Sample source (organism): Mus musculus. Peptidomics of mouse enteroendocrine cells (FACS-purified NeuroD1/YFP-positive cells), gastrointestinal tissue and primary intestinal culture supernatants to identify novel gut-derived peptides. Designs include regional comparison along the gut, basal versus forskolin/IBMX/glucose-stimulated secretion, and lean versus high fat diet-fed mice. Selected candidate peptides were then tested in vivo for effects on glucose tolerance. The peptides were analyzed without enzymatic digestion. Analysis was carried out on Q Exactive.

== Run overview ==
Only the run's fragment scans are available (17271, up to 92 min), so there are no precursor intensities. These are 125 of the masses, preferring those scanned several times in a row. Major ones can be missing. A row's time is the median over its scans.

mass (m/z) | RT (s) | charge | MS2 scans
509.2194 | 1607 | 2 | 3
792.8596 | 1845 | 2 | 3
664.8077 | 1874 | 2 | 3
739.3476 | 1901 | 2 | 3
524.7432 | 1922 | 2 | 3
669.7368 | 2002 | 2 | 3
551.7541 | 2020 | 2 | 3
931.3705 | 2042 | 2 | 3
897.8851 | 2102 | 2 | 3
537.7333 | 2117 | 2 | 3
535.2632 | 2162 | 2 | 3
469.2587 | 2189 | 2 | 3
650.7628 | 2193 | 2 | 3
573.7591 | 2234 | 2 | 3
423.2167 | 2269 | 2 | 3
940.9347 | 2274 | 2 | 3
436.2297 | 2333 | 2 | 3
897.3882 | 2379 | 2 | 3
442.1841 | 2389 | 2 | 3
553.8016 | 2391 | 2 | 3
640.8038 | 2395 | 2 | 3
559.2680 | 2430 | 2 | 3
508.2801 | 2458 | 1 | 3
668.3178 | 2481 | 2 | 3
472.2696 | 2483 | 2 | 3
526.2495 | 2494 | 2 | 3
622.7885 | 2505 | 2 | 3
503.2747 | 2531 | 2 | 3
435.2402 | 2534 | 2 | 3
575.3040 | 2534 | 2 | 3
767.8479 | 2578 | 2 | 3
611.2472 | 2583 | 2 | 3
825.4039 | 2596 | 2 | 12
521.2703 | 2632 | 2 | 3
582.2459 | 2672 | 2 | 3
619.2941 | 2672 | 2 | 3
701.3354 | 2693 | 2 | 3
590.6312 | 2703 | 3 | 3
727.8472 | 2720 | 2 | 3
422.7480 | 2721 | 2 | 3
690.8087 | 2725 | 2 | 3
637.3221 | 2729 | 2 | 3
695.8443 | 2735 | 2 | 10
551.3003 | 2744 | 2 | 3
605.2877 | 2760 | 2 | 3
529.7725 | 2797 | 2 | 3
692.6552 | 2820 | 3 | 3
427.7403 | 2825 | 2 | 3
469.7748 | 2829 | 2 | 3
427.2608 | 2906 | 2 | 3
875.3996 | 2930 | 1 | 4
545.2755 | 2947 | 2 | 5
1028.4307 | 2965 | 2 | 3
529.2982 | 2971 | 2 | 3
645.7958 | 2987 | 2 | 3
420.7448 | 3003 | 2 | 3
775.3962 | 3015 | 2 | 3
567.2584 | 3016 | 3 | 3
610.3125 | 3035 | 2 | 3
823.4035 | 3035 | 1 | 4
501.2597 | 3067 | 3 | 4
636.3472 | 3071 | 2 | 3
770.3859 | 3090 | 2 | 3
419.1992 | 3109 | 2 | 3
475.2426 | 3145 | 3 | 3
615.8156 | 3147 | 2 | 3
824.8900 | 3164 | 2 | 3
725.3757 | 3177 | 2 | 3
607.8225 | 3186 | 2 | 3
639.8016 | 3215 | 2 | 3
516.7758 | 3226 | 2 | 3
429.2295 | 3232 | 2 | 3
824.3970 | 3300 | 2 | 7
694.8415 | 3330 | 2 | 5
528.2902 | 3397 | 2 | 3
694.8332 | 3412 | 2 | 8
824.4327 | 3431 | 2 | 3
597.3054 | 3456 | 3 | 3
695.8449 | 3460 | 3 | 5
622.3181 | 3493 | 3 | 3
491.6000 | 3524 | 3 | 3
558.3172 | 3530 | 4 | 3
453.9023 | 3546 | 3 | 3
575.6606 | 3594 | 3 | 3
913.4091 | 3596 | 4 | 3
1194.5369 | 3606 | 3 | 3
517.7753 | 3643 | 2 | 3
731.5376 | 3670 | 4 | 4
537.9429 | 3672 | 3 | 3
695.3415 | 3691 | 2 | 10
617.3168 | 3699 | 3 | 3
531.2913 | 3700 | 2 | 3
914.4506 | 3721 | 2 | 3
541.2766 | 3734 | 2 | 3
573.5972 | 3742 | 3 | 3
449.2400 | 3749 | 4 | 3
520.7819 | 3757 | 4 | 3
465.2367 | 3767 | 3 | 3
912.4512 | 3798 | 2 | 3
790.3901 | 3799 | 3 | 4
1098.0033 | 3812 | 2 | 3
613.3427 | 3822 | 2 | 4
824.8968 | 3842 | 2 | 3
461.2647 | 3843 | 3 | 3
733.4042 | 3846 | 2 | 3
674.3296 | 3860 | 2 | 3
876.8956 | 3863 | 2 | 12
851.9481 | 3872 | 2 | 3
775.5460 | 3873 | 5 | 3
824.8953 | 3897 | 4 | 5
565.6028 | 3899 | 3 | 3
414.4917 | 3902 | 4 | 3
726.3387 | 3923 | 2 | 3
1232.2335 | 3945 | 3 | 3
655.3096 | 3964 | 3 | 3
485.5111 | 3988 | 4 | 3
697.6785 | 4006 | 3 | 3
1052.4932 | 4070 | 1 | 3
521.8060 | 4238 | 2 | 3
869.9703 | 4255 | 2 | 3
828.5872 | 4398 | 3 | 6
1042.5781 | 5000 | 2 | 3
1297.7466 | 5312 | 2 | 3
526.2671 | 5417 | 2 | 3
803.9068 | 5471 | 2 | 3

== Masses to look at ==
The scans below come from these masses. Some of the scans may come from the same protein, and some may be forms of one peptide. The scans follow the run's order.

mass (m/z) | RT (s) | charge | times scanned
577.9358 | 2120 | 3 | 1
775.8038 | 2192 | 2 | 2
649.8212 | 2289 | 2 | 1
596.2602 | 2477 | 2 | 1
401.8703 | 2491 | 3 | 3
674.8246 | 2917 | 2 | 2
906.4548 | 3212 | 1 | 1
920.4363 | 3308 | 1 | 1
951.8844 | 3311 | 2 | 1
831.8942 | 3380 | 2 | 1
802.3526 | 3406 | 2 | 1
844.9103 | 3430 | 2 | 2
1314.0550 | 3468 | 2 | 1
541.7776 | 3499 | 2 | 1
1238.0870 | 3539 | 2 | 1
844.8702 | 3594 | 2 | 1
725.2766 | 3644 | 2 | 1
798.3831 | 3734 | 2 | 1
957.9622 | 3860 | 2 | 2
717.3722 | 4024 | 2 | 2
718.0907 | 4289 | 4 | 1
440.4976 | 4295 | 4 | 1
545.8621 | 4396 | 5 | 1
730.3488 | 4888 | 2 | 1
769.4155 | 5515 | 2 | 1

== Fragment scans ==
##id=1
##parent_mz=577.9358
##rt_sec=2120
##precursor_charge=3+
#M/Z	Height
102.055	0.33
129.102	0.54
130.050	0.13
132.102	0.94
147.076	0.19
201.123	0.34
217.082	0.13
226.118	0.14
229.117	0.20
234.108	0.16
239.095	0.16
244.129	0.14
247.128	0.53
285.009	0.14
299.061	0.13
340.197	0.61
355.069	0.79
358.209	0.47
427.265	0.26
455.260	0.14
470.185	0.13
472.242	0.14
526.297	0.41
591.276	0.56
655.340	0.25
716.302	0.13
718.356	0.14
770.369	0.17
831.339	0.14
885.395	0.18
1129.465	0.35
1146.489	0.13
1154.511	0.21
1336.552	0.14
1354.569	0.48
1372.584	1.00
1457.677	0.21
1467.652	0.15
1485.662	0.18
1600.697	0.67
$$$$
Labelled peaks:
ion	m/z
y1 +L	132.102
y2 +D	247.128
y6	718.356
b4	358.209
b5 +P	455.260
b6 +A	526.297
b7 +E	655.340
b8 +D	770.369
b9 +D	885.395
b11 +ED	1129.465
b13 +KD	1372.584
b14 +I	1485.662
b15 +D	1600.697
y2-18	229.117
b4-18	340.197
b13-18	1354.569
b14-18	1467.652
a5	427.265
a14	1457.677
int. DK	244.129
int. DKDI	472.242
imm. E	102.055
Best candidate: KGATPAEDDEDKDIDL 99%

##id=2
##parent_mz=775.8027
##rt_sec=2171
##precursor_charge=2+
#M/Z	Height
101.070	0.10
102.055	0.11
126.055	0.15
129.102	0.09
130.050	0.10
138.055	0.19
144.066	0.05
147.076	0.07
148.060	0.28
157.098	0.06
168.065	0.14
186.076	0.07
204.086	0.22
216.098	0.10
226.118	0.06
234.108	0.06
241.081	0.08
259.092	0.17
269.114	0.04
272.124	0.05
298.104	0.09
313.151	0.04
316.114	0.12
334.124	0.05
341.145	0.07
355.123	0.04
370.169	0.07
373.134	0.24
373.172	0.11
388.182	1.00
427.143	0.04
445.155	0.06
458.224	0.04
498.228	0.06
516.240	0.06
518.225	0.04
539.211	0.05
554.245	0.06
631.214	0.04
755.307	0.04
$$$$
Labelled peaks:
ion	m/z
y1 +E	148.060
y3 +GE	334.124
b2 +GV	157.098
b3 +D	272.124
b5 +SV	458.224
y1-18	130.050
y2-18	259.092
y3-18	316.114
y4-18	445.155
b4-18	341.145
a2	129.102
int. EGEG	373.134
int. SVEG	373.172
imm. E	102.055
Best candidate: GVDSVEGEGEEEGEE 90%

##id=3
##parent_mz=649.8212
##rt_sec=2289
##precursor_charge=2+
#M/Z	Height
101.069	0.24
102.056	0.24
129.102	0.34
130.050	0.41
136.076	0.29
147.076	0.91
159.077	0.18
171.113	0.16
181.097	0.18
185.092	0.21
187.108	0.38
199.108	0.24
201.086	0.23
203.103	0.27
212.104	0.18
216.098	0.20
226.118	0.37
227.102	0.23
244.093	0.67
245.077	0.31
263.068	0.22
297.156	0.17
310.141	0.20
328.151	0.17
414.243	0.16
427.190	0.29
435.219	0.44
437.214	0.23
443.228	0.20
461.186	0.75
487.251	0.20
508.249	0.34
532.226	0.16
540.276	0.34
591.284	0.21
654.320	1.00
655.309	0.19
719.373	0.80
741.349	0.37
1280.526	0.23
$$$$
Labelled peaks:
ion	m/z
y1 +Q	147.076
y4 +PQA	443.228
y7 +PGG	654.320
y8 +S	741.349
b2 +TG	159.077
b3 +G	216.098
y1-17	130.050
y2-17	201.086
b6-18	427.190
b7-18	540.276
int. PGG	212.104
int. PQA	297.156
int. PGGPQ	437.214
int. PGGPQA	508.249
imm. Q	101.069
Best candidate: TGGTGALSPGGPQAQ 90%

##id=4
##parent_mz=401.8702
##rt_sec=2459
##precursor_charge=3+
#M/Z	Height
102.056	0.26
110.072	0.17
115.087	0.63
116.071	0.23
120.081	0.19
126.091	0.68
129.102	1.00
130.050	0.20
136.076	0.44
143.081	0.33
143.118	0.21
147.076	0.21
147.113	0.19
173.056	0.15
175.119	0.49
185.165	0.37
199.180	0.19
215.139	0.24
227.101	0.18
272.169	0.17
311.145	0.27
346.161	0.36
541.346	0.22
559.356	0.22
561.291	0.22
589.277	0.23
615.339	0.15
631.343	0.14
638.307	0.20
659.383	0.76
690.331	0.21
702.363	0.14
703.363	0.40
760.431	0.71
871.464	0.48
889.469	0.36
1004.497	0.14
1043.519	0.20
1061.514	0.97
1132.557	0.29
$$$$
Labelled peaks:
ion	m/z
y1 +R	175.119
y6	659.383
y7 +T	760.431
y8 +E	889.469
y9 +D	1004.497
y10 +G	1061.514
y11 +A	1132.557
b2 +AA	143.081
y8-18	871.464
y10-18	1043.519
a2	115.087
int. GD	173.056
imm. E	102.056
Best candidate: AAGDETGAKVER 99%

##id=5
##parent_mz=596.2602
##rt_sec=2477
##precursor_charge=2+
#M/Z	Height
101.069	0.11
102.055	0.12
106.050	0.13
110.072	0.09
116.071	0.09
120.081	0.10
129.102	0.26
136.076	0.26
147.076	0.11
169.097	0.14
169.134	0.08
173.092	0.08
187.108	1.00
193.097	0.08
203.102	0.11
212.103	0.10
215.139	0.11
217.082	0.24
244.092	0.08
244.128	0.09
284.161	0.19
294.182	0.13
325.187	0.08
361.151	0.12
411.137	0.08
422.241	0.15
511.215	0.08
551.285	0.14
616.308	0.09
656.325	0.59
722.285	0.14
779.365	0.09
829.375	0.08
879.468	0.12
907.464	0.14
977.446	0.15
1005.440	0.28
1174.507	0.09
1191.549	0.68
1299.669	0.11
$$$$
Labelled peaks:
ion	m/z
y1 +S	106.050
y6	656.325
y9 +GYE	1005.440
b3 +ADG	244.092
b8	829.375
y2-18	217.082
int. PPV	294.182
int. PVQ	325.187
int. PPVQ	422.241
int. PPVQE	551.285
imm. E	102.055
imm. Y	136.076
Best candidate: ADGYEPPVQES 99%

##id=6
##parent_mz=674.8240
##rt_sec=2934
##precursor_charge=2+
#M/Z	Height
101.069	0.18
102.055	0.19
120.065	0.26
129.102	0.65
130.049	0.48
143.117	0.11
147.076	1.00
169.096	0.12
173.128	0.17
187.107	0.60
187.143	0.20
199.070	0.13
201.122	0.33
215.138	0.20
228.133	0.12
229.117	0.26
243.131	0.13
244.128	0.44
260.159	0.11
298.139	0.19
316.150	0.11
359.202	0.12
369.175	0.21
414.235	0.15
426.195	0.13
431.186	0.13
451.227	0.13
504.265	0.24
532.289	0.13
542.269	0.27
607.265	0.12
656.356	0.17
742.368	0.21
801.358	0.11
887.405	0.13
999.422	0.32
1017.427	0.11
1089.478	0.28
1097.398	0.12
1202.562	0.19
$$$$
Labelled peaks:
ion	m/z
y1 +Q	147.076
y2 +I	260.159
y8	742.368
b5	607.265
b11	1089.478
b12 +I	1202.562
y1-17	130.049
y2-17	243.131
int. GGI	228.133
int. EPA	298.139
int. PAEA	369.175
int. PAEAG	426.195
imm. E	102.055
Best candidate: FKDSEPAEAGGIQ 90%

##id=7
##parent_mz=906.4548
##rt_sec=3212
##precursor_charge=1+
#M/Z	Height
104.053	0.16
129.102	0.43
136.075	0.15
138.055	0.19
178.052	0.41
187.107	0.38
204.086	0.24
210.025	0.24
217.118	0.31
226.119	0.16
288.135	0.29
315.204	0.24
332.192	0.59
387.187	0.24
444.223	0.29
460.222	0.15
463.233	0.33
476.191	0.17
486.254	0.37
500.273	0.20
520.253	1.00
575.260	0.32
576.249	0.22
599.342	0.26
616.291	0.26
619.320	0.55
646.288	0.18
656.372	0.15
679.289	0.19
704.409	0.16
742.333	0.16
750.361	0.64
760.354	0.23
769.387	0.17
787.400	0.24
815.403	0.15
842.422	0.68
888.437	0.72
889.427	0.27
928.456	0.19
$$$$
Labelled peaks:
ion	m/z
y3 +GQK	332.192
y4 +M	463.233
y5 +G	520.253
y6 +V	619.320
y7 +M	750.361
b3 +GVM	288.135
b5 +VG	444.223
b6 +M	575.260
b8 +GQ	760.354
b8-18	742.333
a2	129.102
prec-18	888.437
prec-17	889.427
imm. M	104.053
Best candidate: GVMVGMGQK 99%

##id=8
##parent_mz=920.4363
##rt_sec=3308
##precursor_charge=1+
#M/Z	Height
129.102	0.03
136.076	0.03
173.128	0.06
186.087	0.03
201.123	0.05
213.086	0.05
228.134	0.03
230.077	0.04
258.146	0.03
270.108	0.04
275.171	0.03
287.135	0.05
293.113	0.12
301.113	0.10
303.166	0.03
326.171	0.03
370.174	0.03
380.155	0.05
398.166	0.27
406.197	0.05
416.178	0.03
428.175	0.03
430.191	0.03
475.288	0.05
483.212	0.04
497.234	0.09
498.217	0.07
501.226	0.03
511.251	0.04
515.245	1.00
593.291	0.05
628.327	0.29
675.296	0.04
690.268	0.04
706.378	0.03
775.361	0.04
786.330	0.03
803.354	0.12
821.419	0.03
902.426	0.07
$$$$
Labelled peaks:
ion	m/z
y3 +GQV	303.166
y5 +PD	515.245
y6 +L	628.327
b2 +YE	293.113
b3 +L	406.197
b6 +PDG	675.296
b7 +Q	803.354
y2-18	228.134
y5-18	497.234
y5-17	498.217
b7-17	786.330
a7	775.361
prec-18	902.426
int. GQ	186.087
int. PD	213.086
int. PDG	270.108
int. DGQ	301.113
int. LPD	326.171
int. PDGQ	398.166
imm. Y	136.076
Best candidate: YELPDGQV 90%

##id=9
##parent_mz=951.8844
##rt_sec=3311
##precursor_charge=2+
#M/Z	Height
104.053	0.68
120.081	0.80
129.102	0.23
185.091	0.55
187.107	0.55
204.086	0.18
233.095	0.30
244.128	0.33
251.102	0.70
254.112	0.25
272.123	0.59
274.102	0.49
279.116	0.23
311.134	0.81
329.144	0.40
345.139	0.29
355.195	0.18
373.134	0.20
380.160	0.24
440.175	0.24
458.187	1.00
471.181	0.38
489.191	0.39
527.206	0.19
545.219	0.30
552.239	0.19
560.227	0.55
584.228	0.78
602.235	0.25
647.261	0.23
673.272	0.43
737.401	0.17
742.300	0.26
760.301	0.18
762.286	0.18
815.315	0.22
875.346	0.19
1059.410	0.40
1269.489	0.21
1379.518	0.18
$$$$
Labelled peaks:
ion	m/z
y2 +MT	251.102
b2 +(ac)-AA	185.091
b3 +S	272.123
b4 +G	329.144
b5 +E	458.187
b6 +S	545.219
b7 +G	602.235
b8 +A	673.272
b9 +S	760.301
y2-18	233.095
y3-18	380.160
b3-18	254.112
b4-18	311.134
b5-18	440.175
b6-18	527.206
b7-18	584.228
b9-18	742.300
a3	244.128
int. SGE	274.102
int. FM	279.116
int. ASGE	345.139
imm. M	104.053
imm. F	120.081
Best candidate: (ac)-AASGESGASGGGGSTEEAFMT 90%

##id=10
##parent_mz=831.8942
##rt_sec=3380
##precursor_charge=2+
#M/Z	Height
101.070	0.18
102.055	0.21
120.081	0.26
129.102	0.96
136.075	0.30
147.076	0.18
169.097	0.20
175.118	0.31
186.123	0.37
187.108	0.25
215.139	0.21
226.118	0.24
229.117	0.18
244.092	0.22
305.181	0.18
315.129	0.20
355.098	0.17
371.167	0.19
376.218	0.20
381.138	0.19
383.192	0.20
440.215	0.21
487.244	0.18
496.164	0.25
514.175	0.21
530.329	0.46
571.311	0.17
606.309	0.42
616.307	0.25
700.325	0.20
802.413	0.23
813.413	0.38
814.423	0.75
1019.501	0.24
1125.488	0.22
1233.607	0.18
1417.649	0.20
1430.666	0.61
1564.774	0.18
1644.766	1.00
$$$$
Labelled peaks:
ion	m/z
y3 +GKT	305.181
y4 +A	376.218
y6 +TE	606.309
y10	1019.501
b3 +QGE	315.129
y1-18	102.055
b5-17	514.175
a1	101.070
Best candidate: QGETDLNDAITEAGKT 90%

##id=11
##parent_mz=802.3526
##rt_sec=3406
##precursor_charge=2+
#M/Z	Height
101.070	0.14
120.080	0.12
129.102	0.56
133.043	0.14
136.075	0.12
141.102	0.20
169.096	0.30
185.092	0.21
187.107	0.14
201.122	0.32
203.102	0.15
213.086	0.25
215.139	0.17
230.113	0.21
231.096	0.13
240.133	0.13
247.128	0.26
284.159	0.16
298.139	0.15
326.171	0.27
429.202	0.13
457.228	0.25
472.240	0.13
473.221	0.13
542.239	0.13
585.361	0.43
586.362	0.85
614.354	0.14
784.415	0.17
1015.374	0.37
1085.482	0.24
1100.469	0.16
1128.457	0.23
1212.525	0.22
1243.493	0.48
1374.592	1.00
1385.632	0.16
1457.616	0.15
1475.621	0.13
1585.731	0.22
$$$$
Labelled peaks:
ion	m/z
y2 +DL	247.128
y12	1374.592
y13 +T	1475.621
b3 +GAT	230.113
y4-18	457.228
y13-18	1457.616
a2	101.070
int. PAE	298.139
int. DKDI	472.240
Best candidate: GATPAEDDEDKDIDL 60%

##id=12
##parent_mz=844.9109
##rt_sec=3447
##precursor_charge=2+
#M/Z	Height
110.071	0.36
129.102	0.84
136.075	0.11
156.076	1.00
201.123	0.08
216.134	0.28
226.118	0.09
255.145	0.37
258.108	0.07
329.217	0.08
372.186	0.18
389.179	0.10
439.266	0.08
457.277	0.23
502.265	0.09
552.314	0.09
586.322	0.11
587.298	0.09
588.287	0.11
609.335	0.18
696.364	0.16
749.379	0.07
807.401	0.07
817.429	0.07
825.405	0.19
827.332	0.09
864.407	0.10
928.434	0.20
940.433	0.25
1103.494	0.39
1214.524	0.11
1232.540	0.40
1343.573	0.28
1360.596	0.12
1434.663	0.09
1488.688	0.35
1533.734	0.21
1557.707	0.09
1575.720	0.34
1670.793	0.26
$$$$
Labelled peaks:
ion	m/z
y1 +H	156.076
y2 +V	255.145
y5 +PSI	552.314
y6 +G	609.335
y7 +S	696.364
y8 +E	825.405
y9 +D	940.433
y10 +Y	1103.494
y11 +E	1232.540
y12 +Q	1360.596
y13 +K	1488.688
y14 +S	1575.720
b2 +IS	201.123
b3 +K	329.217
b4 +Q	457.277
b5 +E	586.322
b6 +Y	749.379
b7 +D	864.407
b13	1434.663
b14 +V	1533.734
y8-18	807.401
y11-18	1214.524
y12-17	1343.573
y14-18	1557.707
b4-18	439.266
int. SK	216.134
int. QE	258.108
imm. H	110.071
imm. Y	136.075
Best candidate: ISKQEYDESGPSIVH 99%

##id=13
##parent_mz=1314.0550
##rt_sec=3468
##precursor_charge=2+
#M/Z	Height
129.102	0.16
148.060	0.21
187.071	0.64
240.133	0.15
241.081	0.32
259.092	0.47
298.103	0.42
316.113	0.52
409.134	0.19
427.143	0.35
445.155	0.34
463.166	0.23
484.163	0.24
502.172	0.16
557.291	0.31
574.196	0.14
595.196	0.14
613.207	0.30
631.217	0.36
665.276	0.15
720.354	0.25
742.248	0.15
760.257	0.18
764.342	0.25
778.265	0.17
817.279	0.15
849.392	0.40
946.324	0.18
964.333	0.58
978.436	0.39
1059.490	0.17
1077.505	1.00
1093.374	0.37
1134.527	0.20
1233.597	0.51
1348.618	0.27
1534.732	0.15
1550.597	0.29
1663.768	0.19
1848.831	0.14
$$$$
Relative to scan 2, the neutral mass is about 1076.50 Da heavier. Shared peaks include scan 2's y1. Moved by the same mass: scan 2's b2 to 1233.597 (b11 here), b3 to 1348.618 (b12 here), b5 to 1534.732 (b14 here).
Labelled peaks:
ion	m/z
y1 +E	148.060
y4 +EGE	463.166
y7 +GEE	778.265
y9 +GE	964.333
y10 +E	1093.374
y15	1550.597
b5	557.291
b6 +Y	720.354
b7 +E	849.392
b8 +E	978.436
b9 +V	1077.505
b10 +G	1134.527
b11 +V	1233.597
b12 +D	1348.618
b14 +SV	1534.732
b15 +E	1663.768
y2-18	259.092
y3-18	316.113
y4-18	445.155
y5-18	574.196
y7-18	760.257
y9-18	946.324
b9-18	1059.490
int. EG	187.071
Best candidate: ALEKDYEEVGVDSVEGEGEEEGEE 99%

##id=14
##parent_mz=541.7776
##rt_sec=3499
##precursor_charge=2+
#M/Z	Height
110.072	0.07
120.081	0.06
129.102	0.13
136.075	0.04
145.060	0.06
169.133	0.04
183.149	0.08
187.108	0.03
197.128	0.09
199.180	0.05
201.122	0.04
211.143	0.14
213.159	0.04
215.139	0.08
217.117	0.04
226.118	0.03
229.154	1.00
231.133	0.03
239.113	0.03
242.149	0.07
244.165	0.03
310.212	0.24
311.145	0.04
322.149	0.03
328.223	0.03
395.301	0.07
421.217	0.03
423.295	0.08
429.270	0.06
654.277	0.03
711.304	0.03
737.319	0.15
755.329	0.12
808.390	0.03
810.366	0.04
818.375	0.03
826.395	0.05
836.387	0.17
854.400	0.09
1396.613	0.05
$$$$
Labelled peaks:
ion	m/z
y2 +PI	229.154
y3 +V	328.223
y4 +T	429.270
b2 +SG	145.060
b7	654.277
b8 +T	755.329
b9 +V	854.400
y2-18	211.143
y3-18	310.212
b8-18	737.319
b9-18	836.387
int. VP-28	169.133
int. VP	197.128
int. VT	201.122
int. TH	239.113
imm. H	110.072
Best candidate: SGDGVTHTVPI 90%

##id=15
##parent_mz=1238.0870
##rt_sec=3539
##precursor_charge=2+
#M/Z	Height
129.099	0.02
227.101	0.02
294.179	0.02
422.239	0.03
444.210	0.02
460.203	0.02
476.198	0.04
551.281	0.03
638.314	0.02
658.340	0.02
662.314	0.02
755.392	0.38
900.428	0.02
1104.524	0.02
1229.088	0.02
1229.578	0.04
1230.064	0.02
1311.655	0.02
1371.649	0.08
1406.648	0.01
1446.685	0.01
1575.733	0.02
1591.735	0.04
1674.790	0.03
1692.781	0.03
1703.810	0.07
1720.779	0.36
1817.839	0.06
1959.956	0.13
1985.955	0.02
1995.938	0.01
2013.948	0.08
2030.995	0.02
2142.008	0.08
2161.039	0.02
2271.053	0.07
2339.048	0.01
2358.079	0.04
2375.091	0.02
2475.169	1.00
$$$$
Labelled peaks:
ion	m/z
y6	658.340
y7 +P	755.392
y10 +GYE	1104.524
y13 +RAD	1446.685
y14 +E	1575.733
y15 +V	1674.790
y20	2161.039
b14	1371.649
b16 +GY	1591.735
b17 +E	1720.779
b18 +P	1817.839
b20 +PV	2013.948
b21 +Q	2142.008
b22 +E	2271.053
b23 +S	2358.079
y4-18	444.210
b20-18	1995.938
a17	1692.781
a20	1985.955
prec-18^2	1229.088
prec-17^2	1229.578
prec	2475.169
int. EP	227.101
int. PPV	294.179
int. PPVQ	422.239
int. PPVQE	551.281
int. PPVQES	638.314
Best candidate: AAGDETGAKVERADGYEPPVQESV 99%

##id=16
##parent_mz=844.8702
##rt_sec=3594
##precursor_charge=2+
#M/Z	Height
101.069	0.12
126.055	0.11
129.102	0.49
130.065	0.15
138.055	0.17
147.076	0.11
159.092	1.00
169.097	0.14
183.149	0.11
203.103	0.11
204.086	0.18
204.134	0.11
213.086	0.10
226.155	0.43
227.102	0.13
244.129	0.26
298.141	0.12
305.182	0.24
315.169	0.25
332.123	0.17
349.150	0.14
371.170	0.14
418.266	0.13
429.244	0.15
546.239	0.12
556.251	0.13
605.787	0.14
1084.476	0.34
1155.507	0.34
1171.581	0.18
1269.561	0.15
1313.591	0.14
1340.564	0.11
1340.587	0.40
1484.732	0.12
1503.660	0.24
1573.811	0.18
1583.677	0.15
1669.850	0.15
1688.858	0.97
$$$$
Labelled peaks:
ion	m/z
y3 +WGS	349.150
y14	1503.660
b12	1269.561
b13 +A	1340.587
b15 +WG	1583.677
imm. W	159.092
Best candidate: NAPKPGNWDSSDAWGS 90%

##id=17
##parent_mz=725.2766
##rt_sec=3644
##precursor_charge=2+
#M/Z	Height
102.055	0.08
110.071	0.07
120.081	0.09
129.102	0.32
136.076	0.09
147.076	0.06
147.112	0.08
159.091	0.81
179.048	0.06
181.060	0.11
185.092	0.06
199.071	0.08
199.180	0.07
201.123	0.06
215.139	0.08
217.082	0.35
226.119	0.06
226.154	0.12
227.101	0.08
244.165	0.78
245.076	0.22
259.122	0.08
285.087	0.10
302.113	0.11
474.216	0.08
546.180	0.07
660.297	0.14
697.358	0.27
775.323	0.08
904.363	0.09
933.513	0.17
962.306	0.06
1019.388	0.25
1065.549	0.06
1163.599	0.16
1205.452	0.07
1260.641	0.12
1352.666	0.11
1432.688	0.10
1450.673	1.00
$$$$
Labelled peaks:
ion	m/z
y1 +K	147.112
y2 +P	244.165
y4 +DD	474.216
y5 +W	660.297
y6 +D	775.323
y7 +E	904.363
y8 +D	1019.388
y9 +W	1205.452
b2 +DE	245.076
b4 +WD	546.180
y1-18	129.102
y2-18	226.154
a2	217.082
int. WD	302.113
imm. E	102.055
imm. W	159.091
Best candidate: DEWDEDWDDPK 99%

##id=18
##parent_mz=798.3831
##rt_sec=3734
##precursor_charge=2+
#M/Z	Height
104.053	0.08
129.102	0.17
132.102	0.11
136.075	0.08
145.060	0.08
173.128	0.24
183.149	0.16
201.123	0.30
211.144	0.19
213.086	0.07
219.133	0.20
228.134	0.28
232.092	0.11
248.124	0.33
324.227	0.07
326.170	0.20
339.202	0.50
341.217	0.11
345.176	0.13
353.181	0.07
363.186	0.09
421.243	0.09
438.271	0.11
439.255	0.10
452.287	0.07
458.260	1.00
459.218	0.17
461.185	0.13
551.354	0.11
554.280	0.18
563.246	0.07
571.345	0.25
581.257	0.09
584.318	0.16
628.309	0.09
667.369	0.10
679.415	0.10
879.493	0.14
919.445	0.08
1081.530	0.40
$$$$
Labelled peaks:
ion	m/z
y1 +L	132.102
y2 +S	219.133
y4 +SG	363.186
y6 +SM	581.257
y10	919.445
b2 +SL	201.123
y4-18	345.176
y6-18	563.246
a2	173.128
int. SGS	232.092
int. GPAL	339.202
imm. M	104.053
Best candidate: SLSSSSQGPALSMSGSL 90%

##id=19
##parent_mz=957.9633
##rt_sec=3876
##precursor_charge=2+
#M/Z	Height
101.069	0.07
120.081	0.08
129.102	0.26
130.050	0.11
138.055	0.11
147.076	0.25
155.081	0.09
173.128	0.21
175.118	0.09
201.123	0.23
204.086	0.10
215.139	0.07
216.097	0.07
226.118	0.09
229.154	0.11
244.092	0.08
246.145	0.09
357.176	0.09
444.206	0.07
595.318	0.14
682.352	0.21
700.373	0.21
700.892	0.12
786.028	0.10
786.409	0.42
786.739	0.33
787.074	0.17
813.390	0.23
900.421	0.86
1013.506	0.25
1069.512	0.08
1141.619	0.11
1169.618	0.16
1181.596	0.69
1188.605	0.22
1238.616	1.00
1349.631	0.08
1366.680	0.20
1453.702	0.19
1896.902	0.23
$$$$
Relative to scan 18, this peptide measures about 319.16 Da heavier. Recurring here: scan 18's b2. Shifted by that mass: scan 18's y4 to 682.352 (y6 here), y6 to 900.421 (y8 here), y10 to 1238.616 (y12 here).
Labelled peaks:
ion	m/z
y1 +R	175.118
y5	595.318
y6 +S	682.352
y7 +M	813.390
y8 +S	900.421
y9 +L	1013.506
y11 +PA	1181.596
y12 +G	1238.616
y13 +Q	1366.680
y14 +S	1453.702
b2 +SL	201.123
b4-18	357.176
b5-18	444.206
a2	173.128
int. GP	155.081
int. SQ	216.097
int. GPA	226.118
Best candidate: SLSSSSQGPALSMSGSLYR 99%

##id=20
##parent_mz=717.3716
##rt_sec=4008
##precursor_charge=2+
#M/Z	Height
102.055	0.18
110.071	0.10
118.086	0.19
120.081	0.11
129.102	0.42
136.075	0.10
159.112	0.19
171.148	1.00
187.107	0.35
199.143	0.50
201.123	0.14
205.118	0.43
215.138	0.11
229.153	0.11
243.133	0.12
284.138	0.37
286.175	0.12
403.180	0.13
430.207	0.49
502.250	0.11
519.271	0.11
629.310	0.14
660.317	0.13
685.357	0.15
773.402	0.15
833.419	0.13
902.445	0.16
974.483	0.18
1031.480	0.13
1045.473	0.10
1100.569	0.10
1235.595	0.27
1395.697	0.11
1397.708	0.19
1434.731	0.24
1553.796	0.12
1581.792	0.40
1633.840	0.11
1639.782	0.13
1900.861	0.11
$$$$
Labelled peaks:
ion	m/z
y1 +V	118.086
y2 +S	205.118
y7	833.419
y11	1235.595
b2 +VV	199.143
b3 +S	286.175
b5 +SE	502.250
b10	1100.569
y2-18	187.107
a2	171.148
int. VSSE	403.180
imm. E	102.055
Best candidate: VVSSEVKEIEESV 99%

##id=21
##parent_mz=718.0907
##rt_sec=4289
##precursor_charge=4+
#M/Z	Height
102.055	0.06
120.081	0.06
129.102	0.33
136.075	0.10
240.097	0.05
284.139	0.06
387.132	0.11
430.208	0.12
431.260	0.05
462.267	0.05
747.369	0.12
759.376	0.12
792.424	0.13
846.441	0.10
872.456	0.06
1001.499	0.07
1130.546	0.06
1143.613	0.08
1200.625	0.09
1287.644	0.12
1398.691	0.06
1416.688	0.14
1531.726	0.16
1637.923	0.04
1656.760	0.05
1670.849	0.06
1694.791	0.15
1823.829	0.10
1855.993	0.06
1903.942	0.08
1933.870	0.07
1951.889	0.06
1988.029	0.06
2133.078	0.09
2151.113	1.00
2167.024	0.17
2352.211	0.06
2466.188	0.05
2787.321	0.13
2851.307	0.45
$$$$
Labelled peaks:
ion	m/z
y5	747.369
y6 +V	846.441
y9 +PSI	1143.613
y10 +G	1200.625
y11 +S	1287.644
y12 +E	1416.688
y13 +D	1531.726
y14 +Y	1694.791
y15 +E	1823.829
y16 +Q	1951.889
y18 +SK	2167.024
y20 +WI	2466.188
y12-18	1398.691
y16-18	1933.870
b2-17	240.097
b3-17	387.132
imm. E	102.055
imm. F	120.081
imm. Y	136.075
Best candidate: QQM(ox)WISKQEYDESGPSIVHRKC(cam)F 99%

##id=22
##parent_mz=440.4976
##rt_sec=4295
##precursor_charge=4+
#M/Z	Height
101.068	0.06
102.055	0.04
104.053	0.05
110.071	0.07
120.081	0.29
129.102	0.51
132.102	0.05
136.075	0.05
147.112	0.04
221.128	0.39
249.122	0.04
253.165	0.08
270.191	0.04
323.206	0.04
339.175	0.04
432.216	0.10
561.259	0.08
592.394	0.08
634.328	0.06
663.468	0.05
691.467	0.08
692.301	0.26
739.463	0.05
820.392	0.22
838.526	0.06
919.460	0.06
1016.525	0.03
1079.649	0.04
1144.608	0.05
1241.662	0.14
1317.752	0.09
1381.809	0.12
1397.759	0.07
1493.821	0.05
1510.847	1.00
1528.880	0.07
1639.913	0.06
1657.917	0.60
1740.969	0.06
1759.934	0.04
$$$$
Labelled peaks:
ion	m/z
y3 +QRE	432.216
y4 +E	561.259
y5 +M	692.301
y6 +K	820.392
y7 +V	919.460
y9 +PK	1144.608
y10 +P	1241.662
y11 +R	1397.759
y12 +L	1510.847
y13 +F	1657.917
b2 +TF	249.122
y12-17	1493.821
y13-18	1639.913
a2	221.128
int. LR	270.191
int. PPK	323.206
imm. E	102.055
imm. M	104.053
imm. F	120.081
Best candidate: TFLRPPKVKMEQRE 99%

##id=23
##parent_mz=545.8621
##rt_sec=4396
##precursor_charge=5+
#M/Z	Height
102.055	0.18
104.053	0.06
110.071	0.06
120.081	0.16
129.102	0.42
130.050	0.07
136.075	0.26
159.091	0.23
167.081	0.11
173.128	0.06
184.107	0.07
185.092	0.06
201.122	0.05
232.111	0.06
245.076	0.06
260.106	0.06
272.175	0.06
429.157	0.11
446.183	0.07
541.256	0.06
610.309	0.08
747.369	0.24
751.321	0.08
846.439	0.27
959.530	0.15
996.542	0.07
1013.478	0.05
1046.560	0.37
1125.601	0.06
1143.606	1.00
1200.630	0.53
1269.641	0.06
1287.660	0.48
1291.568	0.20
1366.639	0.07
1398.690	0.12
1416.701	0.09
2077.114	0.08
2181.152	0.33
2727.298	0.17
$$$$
Against scan 21, the neutral mass is about 144.06 Da lighter. The peaks in common include that scan's y5, y6, y9, y10, y11 and y12.
Labelled peaks:
ion	m/z
y4	610.309
y5 +H	747.369
y6 +V	846.439
y7 +I	959.530
y8 +S	1046.560
y9 +P	1143.606
y10 +G	1200.630
y11 +S	1287.660
y12 +E	1416.701
b2 +QM	260.106
b3 +W	446.183
y9-18	1125.601
y11-18	1269.641
y12-18	1398.690
b3-17	429.157
b4-18	541.256
b8-18	1013.478
b10-18	1291.568
a2	232.111
int. PS-18	167.081
int. IS-28	173.128
int. PS	185.092
int. IS	201.122
int. DE	245.076
imm. E	102.055
imm. M	104.053
imm. H	110.071
imm. F	120.081
imm. Y	136.075
imm. W	159.091
Best candidate: QMWISKQEYDESGPSIVHRKC(cam)F 99%

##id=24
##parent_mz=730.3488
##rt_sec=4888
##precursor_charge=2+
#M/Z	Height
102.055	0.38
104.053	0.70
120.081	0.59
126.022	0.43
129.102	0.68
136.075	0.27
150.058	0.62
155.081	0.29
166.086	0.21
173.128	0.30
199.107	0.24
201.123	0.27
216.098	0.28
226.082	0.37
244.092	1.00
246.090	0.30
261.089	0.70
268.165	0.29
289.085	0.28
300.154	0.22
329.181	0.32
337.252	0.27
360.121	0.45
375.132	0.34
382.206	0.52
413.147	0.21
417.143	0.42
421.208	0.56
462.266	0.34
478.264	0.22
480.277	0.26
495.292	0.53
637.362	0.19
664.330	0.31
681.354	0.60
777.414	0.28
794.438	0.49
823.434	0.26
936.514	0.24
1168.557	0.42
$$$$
Labelled peaks:
ion	m/z
y1 +M	150.058
b7	637.362
b9 +GE	823.434
b10 +I	936.514
y2-18	261.089
y3-18	375.132
imm. E	102.055
imm. M	104.053
Best candidate: AAPGLNLGEIMNEM 90%

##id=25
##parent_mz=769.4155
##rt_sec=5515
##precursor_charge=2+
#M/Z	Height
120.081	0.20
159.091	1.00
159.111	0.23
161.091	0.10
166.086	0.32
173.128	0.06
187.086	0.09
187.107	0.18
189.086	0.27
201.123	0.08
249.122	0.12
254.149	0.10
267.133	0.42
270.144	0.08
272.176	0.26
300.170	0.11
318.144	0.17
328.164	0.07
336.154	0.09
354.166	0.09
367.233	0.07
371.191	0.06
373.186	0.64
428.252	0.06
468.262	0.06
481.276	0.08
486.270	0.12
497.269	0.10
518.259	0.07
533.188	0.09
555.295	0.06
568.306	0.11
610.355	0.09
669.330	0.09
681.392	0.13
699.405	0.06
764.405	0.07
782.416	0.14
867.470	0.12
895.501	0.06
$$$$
Labelled peaks:
ion	m/z
y1 +F	166.086
y2 +T	267.133
y3 +S	354.166
b2 +SV	187.107
b3 +W	373.186
b4 +I	486.270
y2-18	249.122
y3-18	336.154
b4-18	468.262
b7-18	669.330
b8-18	782.416
b9-18	895.501
a2	159.111
int. ST-28	161.091
int. SI-28	173.128
int. ST	189.086
int. SI	201.123
int. WI-28	272.176
int. WI	300.170
imm. F	120.081
imm. W	159.091
Best candidate: SVWIGGSILASLSTF 90%

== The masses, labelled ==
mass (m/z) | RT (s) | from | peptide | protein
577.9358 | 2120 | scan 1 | KGATPAEDDEDKDIDL | Eef1d
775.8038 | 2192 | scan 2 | GVDSVEGEGEEEGEE | Tuba1b (or a close relative)
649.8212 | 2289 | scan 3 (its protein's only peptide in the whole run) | TGGTGALSPGGPQAQ | Emilin1 (rests on one peptide)
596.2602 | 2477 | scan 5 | ADGYEPPVQES | Rps3a
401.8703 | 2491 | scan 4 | AAGDETGAKVER | Rps3a
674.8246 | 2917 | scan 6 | FKDSEPAEAGGIQ | Snx9
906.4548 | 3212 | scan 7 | GVMVGMGQK | Actb (or a close relative)
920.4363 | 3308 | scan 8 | YELPDGQV | Actb (or a close relative)
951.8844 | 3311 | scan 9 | (ac)-AASGESGASGGGGSTEEAFMT | Dnajc8
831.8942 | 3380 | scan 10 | QGETDLNDAITEAGKT | Snx9
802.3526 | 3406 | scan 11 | GATPAEDDEDKDIDL (uncertain) | Eef1d, if the peptide is right
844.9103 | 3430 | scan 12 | ISKQEYDESGPSIVH | Actb (or a close relative)
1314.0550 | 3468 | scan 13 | ALEKDYEEVGVDSVEGEGEEEGEE | Tuba1b (or a close relative)
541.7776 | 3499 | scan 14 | SGDGVTHTVPI | Actb (or a close relative)
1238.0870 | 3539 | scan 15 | AAGDETGAKVERADGYEPPVQESV | Rps3a
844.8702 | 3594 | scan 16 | NAPKPGNWDSSDAWGS | Snx9
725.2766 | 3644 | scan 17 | DEWDEDWDDPK | Snx9
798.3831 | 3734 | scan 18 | SLSSSSQGPALSMSGSL | Krt20 (or a close relative)
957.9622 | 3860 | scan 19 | SLSSSSQGPALSMSGSLYR | Krt20 (or a close relative)
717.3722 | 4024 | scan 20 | VVSSEVKEIEESV | Krt20 (or a close relative)
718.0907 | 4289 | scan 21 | QQM(ox)WISKQEYDESGPSIVHRKC(cam)F | Actb (or a close relative)
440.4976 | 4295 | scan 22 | TFLRPPKVKMEQRE | Dnajc8
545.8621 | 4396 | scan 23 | QMWISKQEYDESGPSIVHRKC(cam)F | Actb (or a close relative)
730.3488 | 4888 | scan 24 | AAPGLNLGEIMNEM | Krt20 (or a close relative)
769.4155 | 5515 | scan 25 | SVWIGGSILASLSTF | Actb (or a close relative)

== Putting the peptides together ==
- Scans 2 and 13: 2 peptides of Tubulin alpha-1B chain (Tuba1b, P05213). These scans cover residues 427-450 of its 451 residues. Each could also come from a close relative.
- Scans 4, 5 and 15: 3 peptides of Small ribosomal subunit protein eS1 (Rps3a, P97351). These scans cover residues 241-264 of its 264 residues.
- Scans 6, 10, 16 and 17: 4 peptides of Sorting nexin-9 (Snx9, Q91VH2). These scans cover residues 112-127, 162-172, 178-190 and 455-470 of its 595 residues.
- Scans 7, 8, 12, 14, 21, 23 and 25: 7 peptides of Actin, cytoplasmic 1 (Actb, P60710). These scans cover residues 42-50, 155-165, 240-247 and 338-375 of its 375 residues. Each could also come from a close relative.
- Scans 9 and 22: 2 peptides of DnaJ homolog subfamily C member 8 (Dnajc8, Q6NZB0). These scans cover residues 2-22 and 240-253 of its 253 residues.
- Scans 18, 19, 20 and 24: 4 peptides of Keratin, type I cytoskeletal 20 (Krt20, Q9D312). These scans cover residues 11-29, 236-249 and 419-431 of its 431 residues.